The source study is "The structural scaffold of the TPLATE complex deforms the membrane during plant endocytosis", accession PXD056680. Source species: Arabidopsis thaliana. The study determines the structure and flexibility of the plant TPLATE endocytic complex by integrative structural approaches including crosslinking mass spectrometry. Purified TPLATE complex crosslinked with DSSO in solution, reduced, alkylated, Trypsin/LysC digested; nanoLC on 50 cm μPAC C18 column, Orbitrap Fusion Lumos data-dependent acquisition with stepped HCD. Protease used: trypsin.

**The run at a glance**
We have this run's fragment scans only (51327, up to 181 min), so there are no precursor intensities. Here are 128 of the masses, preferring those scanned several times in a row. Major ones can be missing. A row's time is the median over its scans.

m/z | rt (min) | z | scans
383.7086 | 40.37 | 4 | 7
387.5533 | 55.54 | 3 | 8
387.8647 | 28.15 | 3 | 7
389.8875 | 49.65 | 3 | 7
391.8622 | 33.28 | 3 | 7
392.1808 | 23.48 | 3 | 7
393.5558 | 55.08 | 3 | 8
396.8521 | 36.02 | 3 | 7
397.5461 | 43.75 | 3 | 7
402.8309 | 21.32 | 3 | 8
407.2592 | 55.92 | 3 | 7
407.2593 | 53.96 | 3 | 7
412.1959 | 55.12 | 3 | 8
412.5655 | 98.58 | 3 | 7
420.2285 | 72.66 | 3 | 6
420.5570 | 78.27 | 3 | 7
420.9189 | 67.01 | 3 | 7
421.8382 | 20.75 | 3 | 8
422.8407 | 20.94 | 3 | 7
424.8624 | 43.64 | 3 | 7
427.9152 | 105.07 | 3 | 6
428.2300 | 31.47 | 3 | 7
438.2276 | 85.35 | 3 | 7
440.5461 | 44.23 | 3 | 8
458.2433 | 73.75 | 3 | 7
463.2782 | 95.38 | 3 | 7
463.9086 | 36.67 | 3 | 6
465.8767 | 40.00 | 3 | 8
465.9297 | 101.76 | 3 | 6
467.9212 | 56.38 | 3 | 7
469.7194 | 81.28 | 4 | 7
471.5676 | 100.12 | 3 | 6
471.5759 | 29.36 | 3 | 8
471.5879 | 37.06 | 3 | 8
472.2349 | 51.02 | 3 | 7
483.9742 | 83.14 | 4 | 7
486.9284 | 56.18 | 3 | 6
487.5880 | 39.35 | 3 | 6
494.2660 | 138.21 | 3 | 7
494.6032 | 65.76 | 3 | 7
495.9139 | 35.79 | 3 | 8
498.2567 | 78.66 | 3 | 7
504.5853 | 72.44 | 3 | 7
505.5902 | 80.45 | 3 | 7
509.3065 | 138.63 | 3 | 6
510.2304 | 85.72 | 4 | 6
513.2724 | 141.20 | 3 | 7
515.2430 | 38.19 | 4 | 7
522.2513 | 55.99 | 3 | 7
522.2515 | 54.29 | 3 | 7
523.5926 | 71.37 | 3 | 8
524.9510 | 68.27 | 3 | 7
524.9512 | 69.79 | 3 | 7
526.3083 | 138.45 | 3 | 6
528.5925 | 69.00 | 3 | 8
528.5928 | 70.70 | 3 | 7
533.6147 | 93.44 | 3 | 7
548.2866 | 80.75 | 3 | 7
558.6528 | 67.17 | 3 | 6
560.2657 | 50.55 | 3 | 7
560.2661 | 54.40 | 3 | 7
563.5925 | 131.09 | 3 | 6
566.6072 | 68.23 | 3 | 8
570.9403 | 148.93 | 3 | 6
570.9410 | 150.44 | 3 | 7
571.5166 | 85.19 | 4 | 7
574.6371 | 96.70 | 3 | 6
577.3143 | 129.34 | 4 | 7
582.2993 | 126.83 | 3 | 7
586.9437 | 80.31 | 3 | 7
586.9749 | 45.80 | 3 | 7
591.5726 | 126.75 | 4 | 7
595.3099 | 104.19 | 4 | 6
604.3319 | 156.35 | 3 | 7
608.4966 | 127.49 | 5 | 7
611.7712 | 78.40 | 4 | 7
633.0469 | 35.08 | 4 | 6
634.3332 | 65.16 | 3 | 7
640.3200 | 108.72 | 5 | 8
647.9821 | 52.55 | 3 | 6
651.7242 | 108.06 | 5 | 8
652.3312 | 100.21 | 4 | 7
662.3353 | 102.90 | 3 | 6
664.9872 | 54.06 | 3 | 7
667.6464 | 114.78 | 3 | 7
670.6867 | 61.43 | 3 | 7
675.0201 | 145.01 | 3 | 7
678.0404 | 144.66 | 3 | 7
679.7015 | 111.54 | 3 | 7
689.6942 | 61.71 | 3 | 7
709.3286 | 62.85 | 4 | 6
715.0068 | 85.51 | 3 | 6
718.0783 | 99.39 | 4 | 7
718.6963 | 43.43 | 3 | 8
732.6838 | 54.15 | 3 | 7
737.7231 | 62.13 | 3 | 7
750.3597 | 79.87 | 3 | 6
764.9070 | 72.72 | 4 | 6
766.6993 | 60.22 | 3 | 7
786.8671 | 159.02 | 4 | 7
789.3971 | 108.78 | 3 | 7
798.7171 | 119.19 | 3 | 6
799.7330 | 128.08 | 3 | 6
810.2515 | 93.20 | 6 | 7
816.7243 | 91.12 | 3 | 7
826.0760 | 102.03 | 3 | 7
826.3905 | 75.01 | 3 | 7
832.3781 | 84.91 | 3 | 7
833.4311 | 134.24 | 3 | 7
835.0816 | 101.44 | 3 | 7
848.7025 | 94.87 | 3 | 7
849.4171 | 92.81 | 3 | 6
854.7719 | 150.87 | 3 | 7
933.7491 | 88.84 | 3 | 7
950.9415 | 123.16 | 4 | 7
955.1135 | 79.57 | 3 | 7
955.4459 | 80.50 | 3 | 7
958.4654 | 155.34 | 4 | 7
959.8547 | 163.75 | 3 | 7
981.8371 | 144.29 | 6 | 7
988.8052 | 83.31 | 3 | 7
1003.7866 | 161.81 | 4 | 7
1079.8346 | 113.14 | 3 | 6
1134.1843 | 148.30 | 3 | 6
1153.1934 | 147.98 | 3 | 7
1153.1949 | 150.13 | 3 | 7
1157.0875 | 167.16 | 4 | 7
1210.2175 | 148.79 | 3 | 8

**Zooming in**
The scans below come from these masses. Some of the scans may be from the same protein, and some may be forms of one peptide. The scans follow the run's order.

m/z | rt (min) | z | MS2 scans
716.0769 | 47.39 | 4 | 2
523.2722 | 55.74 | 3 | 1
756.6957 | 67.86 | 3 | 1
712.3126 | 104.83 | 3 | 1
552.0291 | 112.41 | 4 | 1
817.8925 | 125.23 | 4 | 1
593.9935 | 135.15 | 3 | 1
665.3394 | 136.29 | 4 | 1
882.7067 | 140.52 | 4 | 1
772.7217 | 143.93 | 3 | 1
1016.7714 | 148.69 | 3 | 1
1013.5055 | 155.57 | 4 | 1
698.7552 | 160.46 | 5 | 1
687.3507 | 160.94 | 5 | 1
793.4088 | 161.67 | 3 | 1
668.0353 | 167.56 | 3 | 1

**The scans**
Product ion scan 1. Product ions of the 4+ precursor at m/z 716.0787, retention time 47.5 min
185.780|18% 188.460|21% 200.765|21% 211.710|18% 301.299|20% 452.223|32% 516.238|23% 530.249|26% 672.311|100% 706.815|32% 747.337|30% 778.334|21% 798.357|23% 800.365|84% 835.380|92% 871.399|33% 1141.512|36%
Peptide matches: {"SNSHYTSVHQPSSVTGYGTAQGYYNR": "good"}
Protein: YTH domain-containing protein ECT2 (ECT2, Q9LJE5)
Peak assignments: 452.22 y3 +YNR, 672.31 y5 +GY, 800.37 y6 +Q, 871.40 y7 +A, 1141.51 b10, 706.82 b13^2 +PSS, 835.38 b16^2 +VTG, 747.34 b14-18^2, 798.36 b15-17^2

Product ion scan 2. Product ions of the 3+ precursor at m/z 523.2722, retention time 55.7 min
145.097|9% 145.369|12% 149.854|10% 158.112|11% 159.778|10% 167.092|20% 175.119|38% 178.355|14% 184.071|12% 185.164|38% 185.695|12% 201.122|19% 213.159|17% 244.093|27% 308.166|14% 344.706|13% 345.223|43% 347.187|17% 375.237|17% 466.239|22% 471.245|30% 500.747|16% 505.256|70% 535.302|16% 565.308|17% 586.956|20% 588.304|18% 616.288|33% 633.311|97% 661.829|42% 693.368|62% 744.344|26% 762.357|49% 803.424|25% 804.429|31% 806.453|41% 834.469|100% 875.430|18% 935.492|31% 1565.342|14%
Peptide matches: {"SALH[+57.0215]VQLEQC[+57.0215]GLR": "tentative", "[+57.0215]-SALHVQLEQC[+57.0215]GLR": "speculative"}
Protein: Glutamyl-tRNA reductase-binding protein, chloroplastic (GLUTRBP, Q9LU39), if the peptide is right
Peak assignments for the first candidate: 175.12 y1 +R, 345.22 y3 +GL, 505.26 y4 +C[+57.0215], 633.31 y5 +Q, 762.36 y6 +E, 875.43 y7 +L, 466.24 b4, 565.31 b5 +V, 693.37 b6 +Q, 347.19 b6^2, 806.45 b7 +L, 935.49 b8 +E, 616.29 y5-17, 744.34 y6-18

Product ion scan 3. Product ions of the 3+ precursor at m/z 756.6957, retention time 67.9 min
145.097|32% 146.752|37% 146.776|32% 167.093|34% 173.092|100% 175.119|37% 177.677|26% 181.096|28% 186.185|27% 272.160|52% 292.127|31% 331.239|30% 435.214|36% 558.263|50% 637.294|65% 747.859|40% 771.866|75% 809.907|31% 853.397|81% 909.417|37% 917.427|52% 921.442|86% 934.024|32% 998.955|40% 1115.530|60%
Peptide matches: {"TAVYQYGGVDVH[+57.0215]GQVPSYDR": "tentative"}
Protein: YTH domain-containing protein ECT2 (ECT2, Q9LJE5), if the peptide is right
Peak assignments: 175.12 y1 +R, 637.29 y5, 921.44 y8 +GQV, 1115.53 y9 +H[+57.0215], 558.26 y9^2, 771.87 y14^2, 853.40 y15^2 +Y, 917.43 y16^2 +Q, 998.96 y17^2 +Y, 173.09 b2 +TA, 272.16 b3 +V, 145.10 a2, 292.13 internal YQ

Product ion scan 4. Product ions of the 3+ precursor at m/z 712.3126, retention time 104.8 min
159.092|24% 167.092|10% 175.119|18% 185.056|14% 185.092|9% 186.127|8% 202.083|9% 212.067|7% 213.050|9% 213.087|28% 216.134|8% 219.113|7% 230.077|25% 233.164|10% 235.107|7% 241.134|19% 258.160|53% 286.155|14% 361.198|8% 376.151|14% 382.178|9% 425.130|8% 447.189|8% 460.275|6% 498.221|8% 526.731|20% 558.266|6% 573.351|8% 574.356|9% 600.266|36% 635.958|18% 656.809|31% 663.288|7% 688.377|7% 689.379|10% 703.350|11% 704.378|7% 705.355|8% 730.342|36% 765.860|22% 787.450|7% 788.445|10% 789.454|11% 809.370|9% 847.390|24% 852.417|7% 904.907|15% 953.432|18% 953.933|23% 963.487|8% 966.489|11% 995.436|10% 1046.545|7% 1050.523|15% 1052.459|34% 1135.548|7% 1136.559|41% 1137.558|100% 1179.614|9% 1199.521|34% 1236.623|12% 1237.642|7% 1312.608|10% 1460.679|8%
Peptide matches: {"DNPDYAFLFGGEGH[+57.0215]GYYR": "fair"}
Protein: SUPPRESSOR-OF-WHITE-APRICOT/SURP RNA-binding domain containing protein 1 (SWAP1, O49570), if the peptide is right
Peak assignments: 175.12 y1 +R, 558.27 y4 +GYY, 809.37 y6 +GH[+57.0215], 995.44 y8 +GE, 498.22 y8^2, 1052.46 y9 +G, 526.73 y9^2, 1199.52 y10 +F, 600.27 y10^2, 1312.61 y11 +L, 656.81 y11^2, 730.34 y12^2 +F, 765.86 y13^2 +A, 847.39 y14^2 +Y, 904.91 y15^2 +D, 953.43 y16^2 +P, 635.96 y16^3, 230.08 b2 +DN, 212.07 b2-18, 213.05 b2-17, 425.13 b4-17, 202.08 a2, 376.15 internal PDY, 382.18 internal YAF, 447.19 internal PDYA, 953.93 y16^2+i

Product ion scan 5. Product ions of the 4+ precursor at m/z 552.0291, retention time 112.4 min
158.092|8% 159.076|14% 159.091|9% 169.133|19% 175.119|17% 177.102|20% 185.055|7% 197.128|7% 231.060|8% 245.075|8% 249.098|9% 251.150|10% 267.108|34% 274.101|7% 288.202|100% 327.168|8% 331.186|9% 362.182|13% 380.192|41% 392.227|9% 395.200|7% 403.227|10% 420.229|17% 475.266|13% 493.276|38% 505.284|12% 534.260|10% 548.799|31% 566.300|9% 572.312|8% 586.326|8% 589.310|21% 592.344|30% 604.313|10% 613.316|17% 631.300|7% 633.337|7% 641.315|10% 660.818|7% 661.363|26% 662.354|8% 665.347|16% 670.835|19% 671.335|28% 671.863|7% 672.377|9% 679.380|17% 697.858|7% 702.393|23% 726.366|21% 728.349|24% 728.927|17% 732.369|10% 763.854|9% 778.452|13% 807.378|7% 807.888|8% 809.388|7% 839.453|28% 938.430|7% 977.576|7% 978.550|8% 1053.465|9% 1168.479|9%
Peptide matches: {"EHILVSADDESGIHLWDLR": "firm"}
Protein: WD repeat-containing protein DWA2 (DWA2, Q6NPN9)
Peak assignments: 175.12 y1 +R, 288.20 y2 +L, 403.23 y3 +D, 589.31 y4 +W, 702.39 y5 +L, 839.45 y6 +H, 420.23 y6^2, 505.28 y8^2 +GI, 548.80 y9^2 +S, 613.32 y10^2 +E, 670.84 y11^2 +D, 728.35 y12^2 +D, 763.85 y13^2 +A, 807.38 y14^2 +S, 267.11 b2 +EH, 380.19 b3 +I, 493.28 b4 +L, 592.34 b5 +V, 679.38 b6 +S, 158.09 y1-17, 604.31 y10-18^2, 249.10 b2-18, 362.18 b3-18, 475.27 b4-18, 661.36 b6-18, 331.19 b6-18^2, 159.08 internal SA, 231.06 internal DD, 245.08 internal DE, 251.15 internal HI, 274.10 internal SAD, 395.20 internal SGIH, 159.09 immonium W, 671.34 y11^2+i

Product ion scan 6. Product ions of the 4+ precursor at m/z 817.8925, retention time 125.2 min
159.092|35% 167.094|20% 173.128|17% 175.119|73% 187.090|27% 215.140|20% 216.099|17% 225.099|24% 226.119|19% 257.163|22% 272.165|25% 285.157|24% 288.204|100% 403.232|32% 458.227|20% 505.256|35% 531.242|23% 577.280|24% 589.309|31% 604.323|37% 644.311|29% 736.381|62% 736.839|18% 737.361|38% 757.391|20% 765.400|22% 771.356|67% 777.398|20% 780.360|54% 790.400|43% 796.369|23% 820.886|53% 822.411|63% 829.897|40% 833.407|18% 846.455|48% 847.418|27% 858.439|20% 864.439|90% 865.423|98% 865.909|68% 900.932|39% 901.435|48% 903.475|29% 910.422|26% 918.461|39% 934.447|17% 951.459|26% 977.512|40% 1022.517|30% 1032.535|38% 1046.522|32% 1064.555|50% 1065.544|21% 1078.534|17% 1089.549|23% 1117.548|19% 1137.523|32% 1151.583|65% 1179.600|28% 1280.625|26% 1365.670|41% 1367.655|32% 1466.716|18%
Peptide matches: {"HSLSGGAWNPHDVNSVAATSESSIQFWDLR": "firm"}
Protein: WD repeat-containing protein DWA2 (DWA2, Q6NPN9)
Peak assignments: 175.12 y1 +R, 288.20 y2 +L, 403.23 y3 +D, 589.31 y4 +W, 736.38 y5 +F, 864.44 y6 +Q, 977.51 y7 +I, 1064.56 y8 +S, 1151.58 y9 +S, 1280.63 y10 +E, 1367.66 y11 +S, 1365.67 y24^2, 225.10 b2 +HS, 796.37 b8, 910.42 b9 +N, 736.84 b14^2, 780.36 b15^2 +S, 829.90 b16^2 +V, 865.42 b17^2 +A, 577.28 b17^3, 900.93 b18^2 +A, 951.46 b19^2 +T, 847.42 y6-17, 1046.52 y8-18, 771.36 b15-18^2, 820.89 b16-18^2, 1137.52 b23-18^2, 159.09 immonium W, 901.44 b18^2+i

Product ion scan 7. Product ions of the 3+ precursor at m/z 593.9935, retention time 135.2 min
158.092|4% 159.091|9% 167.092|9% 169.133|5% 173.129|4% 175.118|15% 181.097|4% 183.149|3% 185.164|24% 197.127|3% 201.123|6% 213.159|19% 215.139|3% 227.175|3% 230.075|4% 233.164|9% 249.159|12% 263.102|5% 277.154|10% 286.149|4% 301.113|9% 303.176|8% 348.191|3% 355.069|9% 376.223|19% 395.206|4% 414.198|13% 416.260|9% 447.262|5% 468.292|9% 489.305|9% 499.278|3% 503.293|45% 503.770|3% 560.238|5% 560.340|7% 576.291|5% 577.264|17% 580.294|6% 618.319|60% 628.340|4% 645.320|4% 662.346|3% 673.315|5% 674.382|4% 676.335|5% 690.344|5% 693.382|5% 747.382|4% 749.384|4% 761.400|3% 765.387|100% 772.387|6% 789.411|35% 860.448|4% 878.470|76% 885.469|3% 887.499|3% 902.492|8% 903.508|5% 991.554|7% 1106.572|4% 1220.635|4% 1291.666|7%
Peptide matches: {"IVYLANDILFDSLQR": "firm"}
Protein: SUPPRESSOR-OF-WHITE-APRICOT/SURP RNA-binding domain containing protein 1 (SWAP1, O49570)
Peak assignments: 175.12 y1 +R, 303.18 y2 +Q, 416.26 y3 +L, 503.29 y4 +S, 618.32 y5 +D, 765.39 y6 +F, 878.47 y7 +L, 991.55 y8 +I, 1106.57 y9 +D, 1220.64 y10 +N, 1291.67 y11 +A, 213.16 b2 +IV, 376.22 b3 +Y, 489.31 b4 +L, 560.34 b5 +A, 674.38 b6 +N, 789.41 b7 +D, 902.49 b8 +I, 158.09 y1-17, 286.15 y2-17, 747.38 y6-18, 772.39 b7-17, 885.47 b8-17, 185.16 a2, 173.13 internal SL-28, 201.12 internal SL, 227.18 internal IL, 230.08 internal ND, 249.16 internal YL-28, 263.10 internal FD, 277.15 internal YL, 301.11 internal AND, 348.19 internal YLA, 414.20 internal LAND, 447.26 internal VYLA

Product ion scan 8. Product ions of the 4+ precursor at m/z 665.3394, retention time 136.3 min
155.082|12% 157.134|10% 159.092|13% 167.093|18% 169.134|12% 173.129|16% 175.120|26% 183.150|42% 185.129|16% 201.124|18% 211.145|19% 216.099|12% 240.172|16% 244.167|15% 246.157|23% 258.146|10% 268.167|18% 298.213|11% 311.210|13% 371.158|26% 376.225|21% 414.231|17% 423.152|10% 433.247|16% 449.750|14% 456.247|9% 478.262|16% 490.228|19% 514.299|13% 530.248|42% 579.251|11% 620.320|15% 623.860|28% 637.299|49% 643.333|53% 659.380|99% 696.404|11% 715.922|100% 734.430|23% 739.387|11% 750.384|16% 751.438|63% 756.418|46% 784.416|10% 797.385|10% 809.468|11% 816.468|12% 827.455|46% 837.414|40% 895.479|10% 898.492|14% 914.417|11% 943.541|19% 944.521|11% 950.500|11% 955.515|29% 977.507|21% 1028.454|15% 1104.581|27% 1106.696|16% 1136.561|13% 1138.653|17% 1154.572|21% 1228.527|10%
Peptide matches: {"TNLH[+57.0215]EFDNEALAFRPILGSMLGR": "speculative", "TNLHE[+57.0215]FDNEALAFRPILGSMLGR": "speculative"}
Protein: SUPPRESSOR-OF-WHITE-APRICOT/SURP RNA-binding domain containing protein 1 (SWAP1, O49570), if the peptide is right
Peak assignments for the first candidate: 175.12 y1 +R, 620.32 y6, 943.54 y9 +PIL, 623.86 y11^2 +FR, 659.38 y12^2 +A, 715.92 y13^2 +L, 751.44 y14^2 +A, 216.10 b2 +TN, 1028.45 b8, 579.25 b9^2 +E, 1228.53 b10 +A, 258.15 internal LGS

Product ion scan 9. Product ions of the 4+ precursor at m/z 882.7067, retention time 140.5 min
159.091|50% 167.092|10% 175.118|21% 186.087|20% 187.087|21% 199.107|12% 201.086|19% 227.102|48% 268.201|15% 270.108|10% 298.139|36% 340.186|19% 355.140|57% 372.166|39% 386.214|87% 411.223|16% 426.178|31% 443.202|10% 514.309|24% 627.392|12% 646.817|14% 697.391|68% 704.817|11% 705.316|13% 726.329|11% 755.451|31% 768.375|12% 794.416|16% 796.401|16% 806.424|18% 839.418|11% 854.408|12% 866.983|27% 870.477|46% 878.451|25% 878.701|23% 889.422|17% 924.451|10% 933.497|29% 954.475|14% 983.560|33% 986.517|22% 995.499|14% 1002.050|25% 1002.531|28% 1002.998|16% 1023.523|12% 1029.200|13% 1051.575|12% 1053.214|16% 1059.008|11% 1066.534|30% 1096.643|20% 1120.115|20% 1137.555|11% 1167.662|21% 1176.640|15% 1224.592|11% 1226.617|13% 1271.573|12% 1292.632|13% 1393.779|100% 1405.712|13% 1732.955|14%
Peptide matches: {"QGWAESAPYDAIHVGAAAPEIPEALIDQLKPGGR": "firm"}
Protein: Protein-L-isoaspartate O-methyltransferase (AN1_LOCUS15174, A0A654FDX5)
Peak assignments: 175.12 y1 +R, 386.21 y4 +PGG, 514.31 y5 +K, 627.39 y6 +L, 755.45 y7 +Q, 870.48 y8 +D, 983.56 y9 +I, 1096.64 y10 +L, 1393.78 y13 +PEA, 697.39 y13^2, 1732.96 y16 +PEI, 866.98 y16^2, 1002.05 y20^2, 1051.58 y21^2 +V, 1120.12 y22^2 +H, 933.50 y27^3, 1029.20 y30^3 +ESA, 186.09 b2 +QG, 372.17 b3 +W, 443.20 b4 +A, 355.14 b3-17, 426.18 b4-17, 1271.57 b12-18, 704.82 b13-18^2, 889.42 b18-18^2, 1059.01 b21-18^2, 878.45 prec-17^4, 199.11 internal PE-28, 201.09 internal AE, 227.10 internal PE, 298.14 internal APE, 340.19 internal PEI, 411.22 internal APEI, 159.09 immonium W, 705.32 b13-18^2+i, 878.70 prec-17^4+i

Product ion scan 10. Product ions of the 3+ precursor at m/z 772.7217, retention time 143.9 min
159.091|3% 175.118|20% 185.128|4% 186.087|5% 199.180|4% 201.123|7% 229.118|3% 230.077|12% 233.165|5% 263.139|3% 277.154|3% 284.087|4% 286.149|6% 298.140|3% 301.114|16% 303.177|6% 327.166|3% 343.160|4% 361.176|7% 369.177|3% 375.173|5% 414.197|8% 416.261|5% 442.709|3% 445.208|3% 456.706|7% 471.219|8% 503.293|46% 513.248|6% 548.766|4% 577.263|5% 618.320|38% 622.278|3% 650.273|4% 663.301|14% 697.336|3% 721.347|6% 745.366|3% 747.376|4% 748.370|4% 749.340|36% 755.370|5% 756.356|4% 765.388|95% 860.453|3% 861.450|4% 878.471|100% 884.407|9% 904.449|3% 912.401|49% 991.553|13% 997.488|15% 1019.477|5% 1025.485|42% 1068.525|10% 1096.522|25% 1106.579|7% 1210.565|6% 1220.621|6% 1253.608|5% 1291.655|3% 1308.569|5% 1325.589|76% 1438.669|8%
Peptide matches: unknown

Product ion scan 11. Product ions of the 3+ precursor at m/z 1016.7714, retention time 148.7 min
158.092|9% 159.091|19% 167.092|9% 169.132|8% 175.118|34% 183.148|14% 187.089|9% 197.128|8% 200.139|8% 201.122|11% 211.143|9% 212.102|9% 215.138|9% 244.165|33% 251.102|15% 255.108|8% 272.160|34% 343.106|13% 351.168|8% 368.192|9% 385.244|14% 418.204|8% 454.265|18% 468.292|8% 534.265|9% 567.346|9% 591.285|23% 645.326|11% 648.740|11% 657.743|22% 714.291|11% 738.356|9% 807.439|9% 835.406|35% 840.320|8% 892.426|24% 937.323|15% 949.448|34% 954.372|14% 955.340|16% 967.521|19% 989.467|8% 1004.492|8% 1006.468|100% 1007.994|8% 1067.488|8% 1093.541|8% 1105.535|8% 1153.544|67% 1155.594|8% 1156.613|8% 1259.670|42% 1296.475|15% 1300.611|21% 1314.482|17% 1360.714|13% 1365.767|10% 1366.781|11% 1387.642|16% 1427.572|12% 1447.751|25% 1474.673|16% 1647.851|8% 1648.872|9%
Peptide matches: {"[+43.0058]-EGMGGGGGGHDPFDIFSSFFGGGPFGGNTSR": "speculative"}
Protein: Chaperone protein dnaJ 3 (ATJ3, Q94AW8), if the peptide is right
Peak assignments: 175.12 y1 +R, 534.27 y5, 591.29 y6 +G, 738.36 y7 +F, 835.41 y8 +P, 418.20 y8^2, 892.43 y9 +G, 949.45 y10 +G, 1006.47 y11 +G, 1153.54 y12 +F, 1300.61 y13 +F, 1387.64 y14 +S, 1474.67 y15 +S, 840.32 b10, 955.34 b11 +D, 1314.48 b14 +PFD, 657.74 b14^2, 1427.57 b15 +I, 714.29 b15^2, 158.09 y1-17, 343.11 b3-18, 937.32 b11-18, 1296.48 b14-18, 648.74 b14-18^2, 212.10 internal GGP

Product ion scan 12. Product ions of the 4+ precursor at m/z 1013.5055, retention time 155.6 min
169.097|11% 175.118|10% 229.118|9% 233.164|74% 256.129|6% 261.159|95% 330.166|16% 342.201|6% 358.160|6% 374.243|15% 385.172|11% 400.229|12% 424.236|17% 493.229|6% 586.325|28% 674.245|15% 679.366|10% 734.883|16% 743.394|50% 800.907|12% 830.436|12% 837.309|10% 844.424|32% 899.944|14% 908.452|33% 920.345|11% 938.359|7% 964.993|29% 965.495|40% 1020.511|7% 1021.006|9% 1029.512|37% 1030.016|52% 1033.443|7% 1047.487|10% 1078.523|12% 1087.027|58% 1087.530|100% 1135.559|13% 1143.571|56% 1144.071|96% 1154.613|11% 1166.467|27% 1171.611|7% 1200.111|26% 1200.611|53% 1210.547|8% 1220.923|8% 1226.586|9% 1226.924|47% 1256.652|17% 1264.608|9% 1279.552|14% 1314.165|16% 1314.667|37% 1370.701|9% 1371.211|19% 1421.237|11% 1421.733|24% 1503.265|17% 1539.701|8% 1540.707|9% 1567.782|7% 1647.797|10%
Peptide matches: {"FLLPASEC[+57.0215]EYTLDLLLDELQSDQWPVQPGHRPQR": "firm"}
Protein: Protein transport protein SEC23 F (SEC23F, Q8VXX0)
Peak assignments: 175.12 y1 +R, 400.23 y3 +PQ, 424.24 y7^2, 586.33 y10^2 +PVQ, 679.37 y11^2 +W, 743.39 y12^2 +Q, 800.91 y13^2 +D, 844.42 y14^2 +S, 908.45 y15^2 +Q, 964.99 y16^2 +L, 1029.51 y17^2 +E, 1087.03 y18^2 +D, 1143.57 y19^2 +L, 1200.11 y20^2 +L, 1256.65 y21^2 +L, 1314.17 y22^2 +D, 1370.70 y23^2 +L, 1421.24 y24^2 +T, 1226.59 y31^3, 261.16 b2 +FL, 374.24 b3 +L, 1047.49 b9, 1210.55 b10 +Y, 1539.70 b13 +TLD, 830.44 y7-17, 1154.61 y10-17, 734.88 y12-17^2, 899.94 y15-17^2, 1020.51 y17-18^2, 1021.01 y17-17^2, 1078.52 y18-17^2, 233.16 a2, 169.10 internal PA, 229.12 internal LD, 256.13 internal PAS, 330.17 internal TLD, 342.20 internal LDL, 358.16 internal LDE, 385.17 internal PASE, 493.23 internal YTLD, 674.25 internal PASEC[+57.0215]E, 965.50 y16^2+i, 1030.02 y17^2+i, 1087.53 y18^2+i, 1144.07 y19^2+i, 1200.61 y20^2+i, 1314.67 y22^2+i, 1371.21 y23^2+i, 1421.73 y24^2+i, 1540.71 b13+i

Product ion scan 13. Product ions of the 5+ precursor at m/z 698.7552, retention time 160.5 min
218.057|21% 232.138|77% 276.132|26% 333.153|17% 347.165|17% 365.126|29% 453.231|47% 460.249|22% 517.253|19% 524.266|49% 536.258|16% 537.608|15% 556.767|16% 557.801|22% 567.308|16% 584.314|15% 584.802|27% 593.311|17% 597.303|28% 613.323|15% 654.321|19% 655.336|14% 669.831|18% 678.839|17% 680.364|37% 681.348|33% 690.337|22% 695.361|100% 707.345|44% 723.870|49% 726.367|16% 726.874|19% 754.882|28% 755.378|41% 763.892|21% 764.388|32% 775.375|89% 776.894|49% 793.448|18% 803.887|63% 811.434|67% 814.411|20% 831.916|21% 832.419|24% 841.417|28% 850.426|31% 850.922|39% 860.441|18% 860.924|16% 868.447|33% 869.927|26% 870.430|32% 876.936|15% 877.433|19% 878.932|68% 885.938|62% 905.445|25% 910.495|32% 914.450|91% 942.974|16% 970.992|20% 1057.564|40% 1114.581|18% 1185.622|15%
Peptide matches: {"KGEDLFVEH[+57.0215]TLSLTEALC[+57.0215]GFQFVLTHLDGR": "tentative", "KGEDLFVE[+57.0215]HTLSLTEALC[+57.0215]GFQFVLTHLDGR": "speculative"}
Protein: Chaperone protein dnaJ 3 (ATJ3, Q94AW8), if the peptide is right
Peak assignments for the first candidate: 232.14 y2 +GR, 347.17 y3 +D, 460.25 y4 +L, 597.30 y5 +H, 811.43 y7 +LT, 910.50 y8 +V, 1057.56 y9 +F, 1185.62 y10 +Q, 593.31 y10^2, 695.36 y12^2 +GF, 775.38 y13^2 +C[+57.0215], 517.25 y13^3, 831.92 y14^2 +L, 690.34 b6, 556.77 b9^2 +VEH[+57.0215], 707.35 b12^2 +TLS, 763.89 b13^2 +L, 814.41 b14^2 +T, 878.93 b15^2 +E, 914.45 b16^2 +A, 970.99 b17^2 +L, 584.31 y10-18^2, 584.80 y10-17^2, 754.88 b13-18^2, 755.38 b13-17^2, 869.93 b15-18^2, 870.43 b15-17^2, 905.45 b16-18^2, 218.06 internal C[+57.0215]G, 276.13 internal FQ, 333.15 internal GFQ, 365.13 internal C[+57.0215]GF, 764.39 b13^2+i, 832.42 y14^2+i

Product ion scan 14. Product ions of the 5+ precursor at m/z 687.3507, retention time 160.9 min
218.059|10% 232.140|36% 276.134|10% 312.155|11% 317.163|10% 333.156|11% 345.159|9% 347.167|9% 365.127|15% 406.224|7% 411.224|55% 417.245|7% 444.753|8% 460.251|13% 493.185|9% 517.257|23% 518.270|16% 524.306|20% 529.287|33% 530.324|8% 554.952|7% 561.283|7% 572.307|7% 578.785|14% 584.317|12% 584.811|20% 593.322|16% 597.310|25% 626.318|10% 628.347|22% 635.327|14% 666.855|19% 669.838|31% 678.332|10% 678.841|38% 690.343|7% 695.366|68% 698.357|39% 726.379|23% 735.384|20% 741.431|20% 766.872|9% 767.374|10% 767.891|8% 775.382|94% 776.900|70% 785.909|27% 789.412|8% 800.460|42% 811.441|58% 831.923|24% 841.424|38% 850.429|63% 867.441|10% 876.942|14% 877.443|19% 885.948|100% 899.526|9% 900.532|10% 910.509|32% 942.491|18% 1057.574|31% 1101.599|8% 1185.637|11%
Peptide matches: {"KGEDLFVEHTLSLTEALC[+57.0215]GFQFVLTHLDGR": "firm"}
Protein: Chaperone protein dnaJ 3 (ATJ3, Q94AW8)
Peak assignments: 232.14 y2 +GR, 347.17 y3 +D, 460.25 y4 +L, 597.31 y5 +H, 698.36 y6 +T, 811.44 y7 +L, 406.22 y7^2, 910.51 y8 +V, 1057.57 y9 +F, 529.29 y9^2, 1185.64 y10 +Q, 593.32 y10^2, 666.86 y11^2 +F, 695.37 y12^2 +G, 775.38 y13^2 +C[+57.0215], 517.26 y13^3, 831.92 y14^2 +L, 554.95 y14^3, 867.44 y15^2 +A, 690.34 b6, 789.41 b7 +V, 578.79 b10^2 +EHT, 635.33 b11^2 +L, 678.84 b12^2 +S, 735.38 b13^2 +L, 785.91 b14^2 +T, 850.43 b15^2 +E, 885.95 b16^2 +A, 942.49 b17^2 +L, 584.32 y10-18^2, 584.81 y10-17^2, 766.87 y13-17^2, 626.32 b11-18^2, 669.84 b12-18^2, 726.38 b13-18^2, 776.90 b14-18^2, 841.42 b15-18^2, 876.94 b16-18^2, 877.44 b16-17^2, 218.06 internal C[+57.0215]G, 276.13 internal FQ, 333.16 internal GFQ, 345.16 internal ALC[+57.0215], 365.13 internal C[+57.0215]GF, 493.19 internal C[+57.0215]GFQ, 767.37 y13-17^2+i

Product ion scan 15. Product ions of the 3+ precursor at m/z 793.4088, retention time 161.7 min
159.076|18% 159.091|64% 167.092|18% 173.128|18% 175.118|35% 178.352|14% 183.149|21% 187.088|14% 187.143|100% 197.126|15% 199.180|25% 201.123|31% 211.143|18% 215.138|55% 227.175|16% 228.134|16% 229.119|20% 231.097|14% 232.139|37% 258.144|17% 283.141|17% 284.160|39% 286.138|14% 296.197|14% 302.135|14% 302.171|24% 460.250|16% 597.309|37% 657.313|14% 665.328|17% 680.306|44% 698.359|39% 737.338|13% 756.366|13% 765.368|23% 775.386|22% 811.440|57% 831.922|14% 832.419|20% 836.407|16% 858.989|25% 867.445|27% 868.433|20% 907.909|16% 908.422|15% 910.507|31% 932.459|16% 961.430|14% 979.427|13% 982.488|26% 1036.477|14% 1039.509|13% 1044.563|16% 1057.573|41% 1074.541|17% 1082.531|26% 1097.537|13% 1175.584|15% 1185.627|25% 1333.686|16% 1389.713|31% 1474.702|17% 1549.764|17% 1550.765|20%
Against scan 14, the neutral mass is about 1054.51 Da lighter. Shared peaks include scan 14's y6, y7, y8, y9, y10, y13^2, y14^2 and y15^2.
Peptide matches: {"TLSLTEALC[+57.0215]GFQFVLTHLDGR": "firm"}
Protein: Chaperone protein dnaJ 3 (ATJ3, Q94AW8)
Peak assignments: 175.12 y1 +R, 232.14 y2 +G, 460.25 y4 +LD, 597.31 y5 +H, 698.36 y6 +T, 811.44 y7 +L, 910.51 y8 +V, 1057.57 y9 +F, 1185.63 y10 +Q, 1389.71 y12 +GF, 1549.76 y13 +C[+57.0215], 775.39 y13^2, 831.92 y14^2 +L, 867.45 y15^2 +A, 982.49 y17^2 +TE, 1082.53 y19^2 +SL, 215.14 b2 +TL, 302.17 b3 +S, 197.13 b2-18, 284.16 b3-18, 1175.58 b11-18, 1550.77 b14-17, 187.14 a2, 173.13 internal LS-28, 201.12 internal LS, 229.12 internal LD, 231.10 internal TE, 286.14 internal LDG, 302.14 internal TEA, 832.42 y14^2+i

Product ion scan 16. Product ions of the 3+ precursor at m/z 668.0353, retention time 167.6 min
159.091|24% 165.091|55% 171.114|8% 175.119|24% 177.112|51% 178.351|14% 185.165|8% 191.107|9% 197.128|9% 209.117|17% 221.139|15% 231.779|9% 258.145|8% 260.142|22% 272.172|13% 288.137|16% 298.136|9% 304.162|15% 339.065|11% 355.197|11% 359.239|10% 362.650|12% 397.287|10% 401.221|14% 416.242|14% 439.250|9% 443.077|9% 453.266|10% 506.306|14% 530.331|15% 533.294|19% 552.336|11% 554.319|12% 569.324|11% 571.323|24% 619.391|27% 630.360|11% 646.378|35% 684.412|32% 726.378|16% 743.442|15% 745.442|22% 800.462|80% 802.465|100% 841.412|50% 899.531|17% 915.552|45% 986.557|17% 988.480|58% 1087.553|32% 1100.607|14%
Peptide matches: not identified

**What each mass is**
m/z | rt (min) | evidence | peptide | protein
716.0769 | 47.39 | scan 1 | SNSHYTSVHQPSSVTGYGTAQGYYNR | ECT2
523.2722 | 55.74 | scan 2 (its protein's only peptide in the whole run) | SALH[+57.0215]VQLEQC[+57.0215]GLR (uncertain) | GLUTRBP, if the peptide is right (rests on one peptide)
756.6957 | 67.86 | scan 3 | TAVYQYGGVDVH[+57.0215]GQVPSYDR (only a guess) | ECT2, if the peptide is right
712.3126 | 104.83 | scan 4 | DNPDYAFLFGGEGH[+57.0215]GYYR (uncertain) | SWAP1, if the peptide is right
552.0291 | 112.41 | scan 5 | EHILVSADDESGIHLWDLR | DWA2
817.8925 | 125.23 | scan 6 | HSLSGGAWNPHDVNSVAATSESSIQFWDLR | DWA2
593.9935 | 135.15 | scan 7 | IVYLANDILFDSLQR | SWAP1
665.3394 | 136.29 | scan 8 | TNLH[+57.0215]EFDNEALAFRPILGSMLGR (only a guess) | SWAP1, if the peptide is right
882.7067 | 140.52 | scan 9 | QGWAESAPYDAIHVGAAAPEIPEALIDQLKPGGR | Protein-L-isoaspartate O-methyltransferase (A0A654FDX5)
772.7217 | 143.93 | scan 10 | unassigned | -
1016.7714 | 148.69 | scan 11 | [+43.0058]-EGMGGGGGGHDPFDIFSSFFGGGPFGGNTSR (only a guess) | ATJ3, if the peptide is right
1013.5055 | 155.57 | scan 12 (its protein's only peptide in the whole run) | FLLPASEC[+57.0215]EYTLDLLLDELQSDQWPVQPGHRPQR | SEC23F (rests on one peptide)
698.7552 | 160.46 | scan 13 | KGEDLFVEH[+57.0215]TLSLTEALC[+57.0215]GFQFVLTHLDGR (uncertain) | ATJ3, if the peptide is right
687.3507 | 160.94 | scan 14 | KGEDLFVEHTLSLTEALC[+57.0215]GFQFVLTHLDGR | ATJ3
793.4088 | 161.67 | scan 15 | TLSLTEALC[+57.0215]GFQFVLTHLDGR | ATJ3
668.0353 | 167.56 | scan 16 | unassigned | -

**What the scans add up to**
- Scans 5 and 6: 2 peptides of WD repeat-containing protein DWA2 (DWA2, Q6NPN9). These scans cover residues 169-198 and 221-239 of its 350 residues.
- Scans 14 and 15: 2 peptides of Chaperone protein dnaJ 3 (ATJ3, Q94AW8). These scans cover residues 268-297 of its 420 residues. Scans 11 and 13 may belong here too.